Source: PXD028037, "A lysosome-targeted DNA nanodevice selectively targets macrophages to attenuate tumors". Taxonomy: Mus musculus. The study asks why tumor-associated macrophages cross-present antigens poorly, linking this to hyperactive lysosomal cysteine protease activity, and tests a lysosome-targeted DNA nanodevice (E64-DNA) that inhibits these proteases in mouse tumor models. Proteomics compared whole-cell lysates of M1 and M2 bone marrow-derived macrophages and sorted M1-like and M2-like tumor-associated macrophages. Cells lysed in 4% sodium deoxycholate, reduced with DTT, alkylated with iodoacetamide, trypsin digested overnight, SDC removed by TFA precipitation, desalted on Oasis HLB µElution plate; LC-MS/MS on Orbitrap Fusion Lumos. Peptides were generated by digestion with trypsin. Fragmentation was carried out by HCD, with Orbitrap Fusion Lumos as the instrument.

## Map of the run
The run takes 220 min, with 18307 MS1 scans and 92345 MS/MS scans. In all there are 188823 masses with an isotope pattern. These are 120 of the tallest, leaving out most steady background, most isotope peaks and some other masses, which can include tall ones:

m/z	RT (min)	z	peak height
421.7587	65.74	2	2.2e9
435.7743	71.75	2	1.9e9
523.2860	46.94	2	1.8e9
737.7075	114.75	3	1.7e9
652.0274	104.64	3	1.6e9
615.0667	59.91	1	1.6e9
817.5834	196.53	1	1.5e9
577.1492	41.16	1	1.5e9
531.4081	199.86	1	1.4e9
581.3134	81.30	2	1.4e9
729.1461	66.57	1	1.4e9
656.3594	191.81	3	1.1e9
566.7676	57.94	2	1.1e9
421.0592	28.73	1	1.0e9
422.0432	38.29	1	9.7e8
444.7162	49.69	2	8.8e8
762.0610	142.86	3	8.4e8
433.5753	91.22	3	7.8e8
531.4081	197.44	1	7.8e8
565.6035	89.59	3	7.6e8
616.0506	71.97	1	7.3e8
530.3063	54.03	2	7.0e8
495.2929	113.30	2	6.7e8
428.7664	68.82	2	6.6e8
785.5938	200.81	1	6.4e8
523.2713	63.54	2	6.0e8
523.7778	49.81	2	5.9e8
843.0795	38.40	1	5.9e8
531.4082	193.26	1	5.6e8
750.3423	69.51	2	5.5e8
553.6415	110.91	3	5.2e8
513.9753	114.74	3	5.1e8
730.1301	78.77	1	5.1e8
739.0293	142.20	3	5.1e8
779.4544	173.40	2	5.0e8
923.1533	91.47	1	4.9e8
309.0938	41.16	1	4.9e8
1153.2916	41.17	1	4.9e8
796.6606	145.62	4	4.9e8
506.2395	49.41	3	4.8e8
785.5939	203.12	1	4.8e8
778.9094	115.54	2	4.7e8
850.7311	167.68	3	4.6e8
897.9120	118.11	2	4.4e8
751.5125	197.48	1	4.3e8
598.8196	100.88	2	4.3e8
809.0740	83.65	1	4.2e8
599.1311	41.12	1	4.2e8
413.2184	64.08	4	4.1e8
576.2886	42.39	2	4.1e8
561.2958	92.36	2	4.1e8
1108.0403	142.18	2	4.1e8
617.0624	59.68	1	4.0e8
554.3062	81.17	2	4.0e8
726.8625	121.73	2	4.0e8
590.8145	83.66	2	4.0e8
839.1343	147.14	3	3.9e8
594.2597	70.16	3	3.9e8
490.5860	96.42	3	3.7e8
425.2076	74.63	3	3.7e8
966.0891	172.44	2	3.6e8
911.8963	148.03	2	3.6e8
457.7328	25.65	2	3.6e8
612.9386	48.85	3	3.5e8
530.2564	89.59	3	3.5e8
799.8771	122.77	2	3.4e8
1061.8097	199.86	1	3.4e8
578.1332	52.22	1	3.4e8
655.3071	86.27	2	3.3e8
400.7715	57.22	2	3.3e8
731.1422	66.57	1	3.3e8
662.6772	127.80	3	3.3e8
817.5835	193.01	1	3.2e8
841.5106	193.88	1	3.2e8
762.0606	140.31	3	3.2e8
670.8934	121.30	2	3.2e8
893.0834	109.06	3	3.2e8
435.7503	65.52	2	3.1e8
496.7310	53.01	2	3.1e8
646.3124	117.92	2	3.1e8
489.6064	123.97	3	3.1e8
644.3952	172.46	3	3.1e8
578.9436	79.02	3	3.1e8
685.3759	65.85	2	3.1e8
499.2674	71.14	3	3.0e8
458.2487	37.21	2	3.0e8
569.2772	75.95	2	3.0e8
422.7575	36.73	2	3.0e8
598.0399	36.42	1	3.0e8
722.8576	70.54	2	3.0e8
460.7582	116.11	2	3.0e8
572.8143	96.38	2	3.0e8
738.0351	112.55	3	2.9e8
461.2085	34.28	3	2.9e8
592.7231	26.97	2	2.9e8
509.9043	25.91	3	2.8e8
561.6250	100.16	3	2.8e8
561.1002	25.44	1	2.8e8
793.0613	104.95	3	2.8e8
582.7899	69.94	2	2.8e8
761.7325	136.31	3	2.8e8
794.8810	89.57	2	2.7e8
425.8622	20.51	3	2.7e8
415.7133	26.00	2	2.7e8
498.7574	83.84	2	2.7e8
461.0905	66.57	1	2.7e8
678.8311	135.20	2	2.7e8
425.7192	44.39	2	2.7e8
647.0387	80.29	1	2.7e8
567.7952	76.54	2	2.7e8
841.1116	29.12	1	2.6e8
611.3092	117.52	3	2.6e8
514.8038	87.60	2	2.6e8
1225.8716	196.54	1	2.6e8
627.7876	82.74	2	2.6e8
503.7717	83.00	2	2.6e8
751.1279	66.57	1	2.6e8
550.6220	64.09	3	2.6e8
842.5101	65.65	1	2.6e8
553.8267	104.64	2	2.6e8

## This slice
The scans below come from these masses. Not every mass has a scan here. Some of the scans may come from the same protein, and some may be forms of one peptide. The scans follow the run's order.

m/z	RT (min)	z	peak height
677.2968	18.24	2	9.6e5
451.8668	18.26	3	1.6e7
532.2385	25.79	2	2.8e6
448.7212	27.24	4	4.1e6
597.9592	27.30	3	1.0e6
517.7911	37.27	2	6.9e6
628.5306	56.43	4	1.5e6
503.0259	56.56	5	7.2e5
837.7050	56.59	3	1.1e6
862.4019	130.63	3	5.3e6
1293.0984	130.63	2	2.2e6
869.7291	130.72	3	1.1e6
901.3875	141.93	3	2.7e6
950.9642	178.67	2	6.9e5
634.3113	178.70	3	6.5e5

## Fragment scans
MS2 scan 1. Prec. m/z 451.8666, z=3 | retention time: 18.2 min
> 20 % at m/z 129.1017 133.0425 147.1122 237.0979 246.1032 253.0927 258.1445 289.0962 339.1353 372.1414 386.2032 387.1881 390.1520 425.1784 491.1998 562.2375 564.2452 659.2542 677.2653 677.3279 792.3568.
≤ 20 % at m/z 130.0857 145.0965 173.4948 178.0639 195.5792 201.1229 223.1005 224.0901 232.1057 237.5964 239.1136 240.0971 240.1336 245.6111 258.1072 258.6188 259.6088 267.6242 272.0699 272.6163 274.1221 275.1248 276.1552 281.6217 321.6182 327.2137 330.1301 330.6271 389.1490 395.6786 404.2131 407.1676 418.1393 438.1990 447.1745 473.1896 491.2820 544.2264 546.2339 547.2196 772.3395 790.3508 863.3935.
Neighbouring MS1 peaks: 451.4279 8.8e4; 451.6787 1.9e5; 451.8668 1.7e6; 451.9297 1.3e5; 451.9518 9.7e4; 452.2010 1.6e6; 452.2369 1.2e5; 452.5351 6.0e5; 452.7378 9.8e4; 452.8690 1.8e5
Peptide matches: {"DHHTADLC[Carbamidomethyl]QEK": "98%"}
Peak labels: 147.11: y1 | 276.16: y2 | 404.21: y3 | 564.25: y4 | 677.33: y5 | 792.36: y6 | 863.39: y7 | 253.09: b2 | 390.15: b3 | 195.58: b3++ | 491.20: b4 | 246.10: b4++ | 562.24: b5 | 281.62: b5++ | 677.27: b6 | 339.14: b6++ | 790.35: b7 | 395.68: b7++ | 129.10: y1-H2O | 130.09: y1-NH3 | 258.14: y2-H2O | 386.20: y3-H2O | 387.19: y3-NH3 | 546.23: y4-H2O | 547.22: y4-NH3 | 372.14: b3-H2O | 473.19: b4-H2O | 237.10: b4-H2O++ | 544.23: b5-H2O | 272.62: b5-H2O++ | 659.25: b6-H2O | 330.13: b6-H2O++ | 772.34: b7-H2O | 239.11: internal HT | 240.10: internal QE-H2O | 258.11: internal QE | 274.12: internal LC[Carbamidomethyl] | 275.12: internal HH | 289.10: internal C[Carbamidomethyl]Q | 389.15: internal DLC[Carbamidomethyl] | 418.14: internal C[Carbamidomethyl]QE | 425.18: internal HTAD | 133.04: imm C(cam)

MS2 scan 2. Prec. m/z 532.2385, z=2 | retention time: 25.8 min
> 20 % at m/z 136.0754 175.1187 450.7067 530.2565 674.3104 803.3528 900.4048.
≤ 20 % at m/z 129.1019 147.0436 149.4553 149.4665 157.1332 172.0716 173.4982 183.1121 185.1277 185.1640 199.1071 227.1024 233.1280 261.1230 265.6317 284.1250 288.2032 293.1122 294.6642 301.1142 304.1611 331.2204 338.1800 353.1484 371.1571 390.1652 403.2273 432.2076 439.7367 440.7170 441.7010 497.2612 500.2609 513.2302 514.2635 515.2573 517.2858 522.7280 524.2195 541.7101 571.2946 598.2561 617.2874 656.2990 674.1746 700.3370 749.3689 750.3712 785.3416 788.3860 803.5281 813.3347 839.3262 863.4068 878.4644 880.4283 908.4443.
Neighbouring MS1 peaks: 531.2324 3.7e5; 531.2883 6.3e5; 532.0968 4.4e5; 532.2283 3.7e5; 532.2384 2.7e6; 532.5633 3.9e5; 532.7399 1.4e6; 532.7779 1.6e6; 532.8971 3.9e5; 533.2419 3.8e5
Peptide matches: {"YPEGSPEER": "99%"}
Peak labels: 175.12: y1 | 304.16: y2 | 530.26: y4 | 265.63: y4++ | 617.29: y5 | 674.31: y6 | 803.35: y7 | 900.40: y8 | 450.71: y8++ | 261.12: b2 | 390.17: b3 | 513.23: y4-NH3 | 656.30: y6-H2O | 785.34: y7-H2O | 441.70: y8-H2O++ | 233.13: a2 | 199.11: internal PE-CO | 227.10: internal PE | 284.13: internal PEG | 371.16: internal PEGS | 136.08: imm Y

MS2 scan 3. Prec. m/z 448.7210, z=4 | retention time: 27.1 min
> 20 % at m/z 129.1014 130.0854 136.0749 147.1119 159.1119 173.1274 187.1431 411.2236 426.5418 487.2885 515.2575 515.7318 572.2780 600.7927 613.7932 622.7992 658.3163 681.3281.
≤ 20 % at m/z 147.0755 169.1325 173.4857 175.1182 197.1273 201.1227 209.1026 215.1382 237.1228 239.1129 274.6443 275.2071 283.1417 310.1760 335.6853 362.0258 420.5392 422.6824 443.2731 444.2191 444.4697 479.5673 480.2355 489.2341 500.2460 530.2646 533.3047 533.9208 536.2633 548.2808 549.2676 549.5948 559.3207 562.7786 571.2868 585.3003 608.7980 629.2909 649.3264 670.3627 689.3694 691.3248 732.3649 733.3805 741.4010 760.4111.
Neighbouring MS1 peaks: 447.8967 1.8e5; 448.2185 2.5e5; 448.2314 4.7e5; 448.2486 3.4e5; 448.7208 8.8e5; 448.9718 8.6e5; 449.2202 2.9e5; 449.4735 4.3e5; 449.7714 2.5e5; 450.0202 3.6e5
Peptide matches: {"SVGRDDREDITHTYK": "99%"}
Peak labels: 147.11: y1 | 310.18: y2 | 411.22: y3 | 548.28: y4 | 274.64: y4++ | 649.33: y5 | 426.54: y10+++ | 515.26: b5 | 515.73: b9++ | 572.28: b10++ | 622.80: b11++ | 691.32: b12++ | 129.10: y1-H2O | 130.09: y1-NH3 | 147.08: y2-NH3++ | 530.26: y4-H2O | 613.79: b11-H2O++ | 159.11: a2 | 444.22: precursor-H2O++++ | 444.47: precursor-NH3++++ | 187.14: internal IT-CO | 197.13: internal IT-H2O | 215.14: internal IT | 239.11: internal TH | 136.07: imm Y

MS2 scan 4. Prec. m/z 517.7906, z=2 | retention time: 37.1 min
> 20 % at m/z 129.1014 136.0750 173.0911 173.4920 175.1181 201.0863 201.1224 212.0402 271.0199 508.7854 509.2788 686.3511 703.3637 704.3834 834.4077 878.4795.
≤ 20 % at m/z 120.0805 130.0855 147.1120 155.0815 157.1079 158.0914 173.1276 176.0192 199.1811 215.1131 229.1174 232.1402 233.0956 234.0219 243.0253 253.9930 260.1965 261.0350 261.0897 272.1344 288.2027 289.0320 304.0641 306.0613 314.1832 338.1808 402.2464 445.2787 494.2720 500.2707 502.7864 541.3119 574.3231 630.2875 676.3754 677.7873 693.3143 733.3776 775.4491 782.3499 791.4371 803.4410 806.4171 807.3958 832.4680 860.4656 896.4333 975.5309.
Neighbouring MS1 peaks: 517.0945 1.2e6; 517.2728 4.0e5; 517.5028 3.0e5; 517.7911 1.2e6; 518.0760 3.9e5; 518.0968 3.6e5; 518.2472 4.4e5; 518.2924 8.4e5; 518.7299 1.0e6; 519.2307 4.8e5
Peptide matches: {"RSSPIYVGR": "99%"}
Peak labels: 175.12: y1 | 232.14: y2 | 494.27: y4 | 791.44: y7 | 878.48: y8 | 541.31: b5 | 704.38: b6 | 803.44: b7 | 860.47: b8 | 157.11: y1-H2O | 158.09: y1-NH3 | 215.11: y2-NH3 | 314.18: y3-NH3 | 686.35: b6-H2O | 676.38: a6 | 775.45: a7 | 832.47: a8 | 508.79: precursor-H2O++ | 509.28: precursor-NH3++ | 136.08: imm Y

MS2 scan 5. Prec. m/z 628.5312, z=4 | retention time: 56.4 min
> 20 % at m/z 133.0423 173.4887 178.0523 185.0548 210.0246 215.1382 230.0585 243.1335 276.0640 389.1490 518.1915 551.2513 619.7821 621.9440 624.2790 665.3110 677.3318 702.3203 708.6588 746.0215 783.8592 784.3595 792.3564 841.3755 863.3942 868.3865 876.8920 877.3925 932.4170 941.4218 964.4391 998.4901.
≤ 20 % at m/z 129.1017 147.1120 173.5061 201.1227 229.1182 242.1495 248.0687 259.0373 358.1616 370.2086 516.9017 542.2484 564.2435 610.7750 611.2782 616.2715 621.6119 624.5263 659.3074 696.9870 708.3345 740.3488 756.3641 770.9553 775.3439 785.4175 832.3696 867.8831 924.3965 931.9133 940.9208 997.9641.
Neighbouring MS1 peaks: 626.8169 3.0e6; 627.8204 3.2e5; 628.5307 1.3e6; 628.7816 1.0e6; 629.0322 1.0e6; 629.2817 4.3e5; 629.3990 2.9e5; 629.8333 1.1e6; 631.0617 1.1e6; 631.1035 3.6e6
Compared with scan 1, this peptide measures about 1157.52 Da heavier. Recurring here: scan 1's y1, y4, y5, y6 and y7.
Peptide matches: {"C[Carbamidomethyl]DLEIQAN[Deamidated]GRDHHTADLC[Carbamidomethyl]QEK": "90%"}
Peak labels: 147.11: y1 | 564.24: y4 | 677.33: y5 | 792.36: y6 | 863.39: y7 | 964.44: y8 | 551.25: y9++ | 619.78: y10++ | 783.86: y13++ | 841.38: y14++ | 876.89: y15++ | 940.92: y16++ | 665.31: y17+++ | 708.33: y18+++ | 746.02: y19+++ | 784.36: y20+++ | 276.06: b2 | 389.15: b3 | 518.19: b4 | 129.10: y1-H2O | 542.25: y9-H2O++ | 610.78: y10-H2O++ | 611.28: y10-NH3++ | 832.37: y14-H2O++ | 867.88: y15-H2O++ | 868.39: y15-NH3++ | 931.91: y16-H2O++ | 932.42: y16-NH3++ | 133.04: a1 | 248.07: a2 | 624.28: precursor-NH3++++ | 201.12: internal DL-CO | 215.14: internal LE-CO | 229.12: internal DL | 242.15: internal IQ | 243.13: internal LE | 358.16: internal DLE | 624.53: precursor-NH3++++ isotope | 877.39: y15++ isotope | 941.42: y16++ isotope

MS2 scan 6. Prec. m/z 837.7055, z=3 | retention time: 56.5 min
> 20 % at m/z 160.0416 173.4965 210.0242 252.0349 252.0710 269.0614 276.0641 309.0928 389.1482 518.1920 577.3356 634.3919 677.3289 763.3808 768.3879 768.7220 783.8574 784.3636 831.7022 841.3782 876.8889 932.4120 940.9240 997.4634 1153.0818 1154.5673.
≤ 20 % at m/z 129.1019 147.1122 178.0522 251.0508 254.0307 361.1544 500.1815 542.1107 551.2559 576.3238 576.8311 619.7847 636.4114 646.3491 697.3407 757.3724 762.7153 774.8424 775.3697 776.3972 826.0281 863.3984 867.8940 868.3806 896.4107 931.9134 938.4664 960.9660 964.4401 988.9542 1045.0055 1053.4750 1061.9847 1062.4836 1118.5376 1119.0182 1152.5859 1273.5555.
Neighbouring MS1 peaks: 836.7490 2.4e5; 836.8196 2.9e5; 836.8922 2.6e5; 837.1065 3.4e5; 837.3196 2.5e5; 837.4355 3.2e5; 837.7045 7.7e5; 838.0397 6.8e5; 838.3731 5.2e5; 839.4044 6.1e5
The same neutral mass as scan 5, at another charge and at about the same time. Recurring here: that scan's y8, y9++, y10++, y13++, y14++, y15++, y16++ and y20+++.
Peptide matches: {"C[Carbamidomethyl]DLEIQAN[Deamidated]GRDHHTADLC[Carbamidomethyl]QEK": "90%"}
Peak labels: 147.11: y1 | 677.33: y5 | 863.40: y7 | 964.44: y8 | 551.26: y9++ | 619.78: y10++ | 783.86: y13++ | 841.38: y14++ | 876.89: y15++ | 940.92: y16++ | 997.46: y17++ | 1061.98: y18++ | 1118.54: y19++ | 784.36: y20+++ | 276.06: b2 | 389.15: b3 | 518.19: b4 | 1273.56: b11 | 129.10: y1-H2O | 774.84: y13-H2O++ | 867.89: y15-H2O++ | 868.38: y15-NH3++ | 931.91: y16-H2O++ | 932.41: y16-NH3++ | 988.95: y17-NH3++ | 1053.48: y18-NH3++ | 500.18: b4-H2O | 361.15: a3 | 831.70: precursor-H2O+++ | 1062.48: y18++ isotope

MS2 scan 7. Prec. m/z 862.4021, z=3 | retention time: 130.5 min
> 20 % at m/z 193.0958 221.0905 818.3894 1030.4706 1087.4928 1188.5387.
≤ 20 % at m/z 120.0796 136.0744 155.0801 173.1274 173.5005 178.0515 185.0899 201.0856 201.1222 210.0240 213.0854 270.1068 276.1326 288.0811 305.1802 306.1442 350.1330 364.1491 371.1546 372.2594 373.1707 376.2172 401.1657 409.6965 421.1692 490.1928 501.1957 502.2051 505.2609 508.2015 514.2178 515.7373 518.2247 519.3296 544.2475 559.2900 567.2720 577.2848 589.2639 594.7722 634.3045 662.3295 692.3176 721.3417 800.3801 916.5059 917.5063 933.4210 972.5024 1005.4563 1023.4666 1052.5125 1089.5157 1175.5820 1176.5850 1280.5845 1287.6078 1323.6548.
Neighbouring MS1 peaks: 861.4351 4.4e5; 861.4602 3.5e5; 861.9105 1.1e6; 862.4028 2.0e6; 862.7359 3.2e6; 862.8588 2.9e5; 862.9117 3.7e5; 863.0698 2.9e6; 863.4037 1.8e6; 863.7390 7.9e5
Peptide matches: {"GYEASVDSLTFGAVTGPDPSEEAGTK": "99%"}
Peak labels: 305.18: y3 | 376.22: y4 | 505.26: y5 | 634.30: y6 | 721.34: y7 | 818.39: y8 | 409.70: y8++ | 933.42: y9 | 1030.47: y10 | 515.74: y10++ | 1087.49: y11 | 544.25: y11++ | 1188.54: y12 | 594.77: y12++ | 1287.61: y13 | 221.09: b2 | 350.13: b3 | 421.17: b4 | 508.20: b5 | 1023.47: b10 | 800.38: y8-H2O | 490.19: b5-H2O | 589.26: b6-H2O | 1005.46: b10-H2O | 1280.58: b13-H2O | 193.10: a2 | 155.08: internal GP | 173.13: internal SL-CO | 185.09: internal PS | 201.09: internal EA | 201.12: internal SL | 213.09: internal PD | 270.11: internal GPD | 276.13: internal FGA | 306.14: internal TFG | 364.15: internal YEA | 371.15: internal TGPD | 373.17: internal ASVD | 514.22: internal PSEEA | 120.08: imm F | 136.07: imm Y

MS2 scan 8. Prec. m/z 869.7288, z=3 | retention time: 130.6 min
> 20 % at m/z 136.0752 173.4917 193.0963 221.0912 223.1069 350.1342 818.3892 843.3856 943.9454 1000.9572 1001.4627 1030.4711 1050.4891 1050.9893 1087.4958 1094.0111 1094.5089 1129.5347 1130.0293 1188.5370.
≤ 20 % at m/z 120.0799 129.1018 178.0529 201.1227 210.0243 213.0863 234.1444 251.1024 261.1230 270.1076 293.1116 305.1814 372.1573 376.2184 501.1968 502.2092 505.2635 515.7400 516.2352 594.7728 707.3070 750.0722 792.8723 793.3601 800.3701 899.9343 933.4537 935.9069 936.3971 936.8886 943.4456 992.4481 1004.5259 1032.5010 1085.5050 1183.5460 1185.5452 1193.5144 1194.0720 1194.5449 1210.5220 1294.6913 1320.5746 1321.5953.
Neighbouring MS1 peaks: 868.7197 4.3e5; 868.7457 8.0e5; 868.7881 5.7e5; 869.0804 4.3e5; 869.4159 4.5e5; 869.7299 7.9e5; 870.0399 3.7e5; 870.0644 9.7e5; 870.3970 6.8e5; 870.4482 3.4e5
Peptide matches: unknown

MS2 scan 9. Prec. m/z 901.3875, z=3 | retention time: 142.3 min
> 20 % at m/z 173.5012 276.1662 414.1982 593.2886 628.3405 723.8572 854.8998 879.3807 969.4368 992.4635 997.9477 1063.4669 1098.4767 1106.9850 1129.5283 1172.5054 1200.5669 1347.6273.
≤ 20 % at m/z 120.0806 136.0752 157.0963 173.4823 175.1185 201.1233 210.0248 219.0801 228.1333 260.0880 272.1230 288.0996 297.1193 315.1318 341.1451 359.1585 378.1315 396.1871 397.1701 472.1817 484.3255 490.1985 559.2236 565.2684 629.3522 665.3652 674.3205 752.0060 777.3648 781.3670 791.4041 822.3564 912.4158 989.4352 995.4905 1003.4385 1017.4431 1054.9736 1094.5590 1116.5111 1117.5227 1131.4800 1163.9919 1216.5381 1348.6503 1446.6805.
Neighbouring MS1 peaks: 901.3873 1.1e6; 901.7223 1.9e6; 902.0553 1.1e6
Peptide matches: {"VGDSMSMGNDFDVFAHIGNDTSETR": "99%"}
Peak labels: 175.12: y1 | 276.17: y2 | 593.29: y5 | 822.36: y7 | 879.38: y8 | 992.46: y9 | 1129.53: y10 | 565.27: y10++ | 1200.57: y11 | 1347.63: y12 | 674.32: y12++ | 1446.68: y13 | 723.86: y13++ | 781.37: y14++ | 854.90: y15++ | 912.42: y16++ | 969.44: y17++ | 997.95: y18++ | 1063.47: y19++ | 1106.99: y20++ | 1172.51: y21++ | 157.10: b2 | 272.12: b3 | 359.16: b4 | 490.20: b5 | 989.44: y18-NH3++ | 1098.48: y20-NH3++ | 1163.99: y21-NH3++ | 341.15: b4-H2O | 472.18: b5-H2O | 559.22: b6-H2O | 219.08: internal SM | 260.09: internal GDS | 378.13: internal DFD | 120.08: imm F

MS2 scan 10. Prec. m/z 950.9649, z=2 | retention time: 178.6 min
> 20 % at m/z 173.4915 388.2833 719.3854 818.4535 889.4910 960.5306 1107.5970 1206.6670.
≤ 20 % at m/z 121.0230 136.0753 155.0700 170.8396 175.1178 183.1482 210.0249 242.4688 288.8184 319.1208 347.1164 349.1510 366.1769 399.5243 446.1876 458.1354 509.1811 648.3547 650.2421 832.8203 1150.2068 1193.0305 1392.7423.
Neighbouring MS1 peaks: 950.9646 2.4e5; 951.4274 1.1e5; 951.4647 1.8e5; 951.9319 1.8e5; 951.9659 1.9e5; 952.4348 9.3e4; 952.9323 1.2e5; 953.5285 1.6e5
Peptide matches: {"YGQC[Carbamidomethyl]WVFAAVAC[Carbamidomethyl]TVLR": "99%"}
Peak labels: 175.12: y1 | 648.35: y5 | 719.39: y6 | 818.45: y7 | 889.49: y8 | 960.53: y9 | 1107.60: y10 | 1206.67: y11 | 1392.74: y12 | 349.15: b3 | 509.18: b4 | 319.12: internal C[Carbamidomethyl]W-CO | 347.12: internal C[Carbamidomethyl]W | 446.19: internal C[Carbamidomethyl]WV | 136.08: imm Y

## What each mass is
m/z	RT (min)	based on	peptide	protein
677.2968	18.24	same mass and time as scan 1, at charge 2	DHHTADLC[Carbamidomethyl]QEK	Tgm2
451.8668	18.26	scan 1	DHHTADLC[Carbamidomethyl]QEK	Tgm2
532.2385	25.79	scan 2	YPEGSPEER	Tgm2
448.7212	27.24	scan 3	SVGRDDREDITHTYK	Tgm2
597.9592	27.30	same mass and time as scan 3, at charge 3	SVGRDDREDITHTYK	Tgm2
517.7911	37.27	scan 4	RSSPIYVGR	Tgm2
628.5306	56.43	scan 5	C[Carbamidomethyl]DLEIQAN[Deamidated]GRDHHTADLC[Carbamidomethyl]QEK	Tgm2
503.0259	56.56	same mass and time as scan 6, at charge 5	C[Carbamidomethyl]DLEIQAN[Deamidated]GRDHHTADLC[Carbamidomethyl]QEK	Tgm2
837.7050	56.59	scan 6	C[Carbamidomethyl]DLEIQAN[Deamidated]GRDHHTADLC[Carbamidomethyl]QEK	Tgm2
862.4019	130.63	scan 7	GYEASVDSLTFGAVTGPDPSEEAGTK	Tgm2
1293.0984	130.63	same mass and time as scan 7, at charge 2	GYEASVDSLTFGAVTGPDPSEEAGTK	Tgm2
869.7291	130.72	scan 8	unknown	-
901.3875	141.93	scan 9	VGDSMSMGNDFDVFAHIGNDTSETR	Tgm2
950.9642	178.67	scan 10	YGQC[Carbamidomethyl]WVFAAVAC[Carbamidomethyl]TVLR	Tgm2
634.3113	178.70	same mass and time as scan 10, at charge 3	YGQC[Carbamidomethyl]WVFAAVAC[Carbamidomethyl]TVLR	Tgm2

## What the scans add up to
- Scans 1, 2, 3, 4, 5, 6, 7, 9 and 10: 8 peptides of Protein-glutamine gamma-glutamyltransferase 2 (Tgm2, P21981). These scans cover residues 10-30, 49-74, 214-222, 274-289, 430-453 and 479-503 of its 686 residues.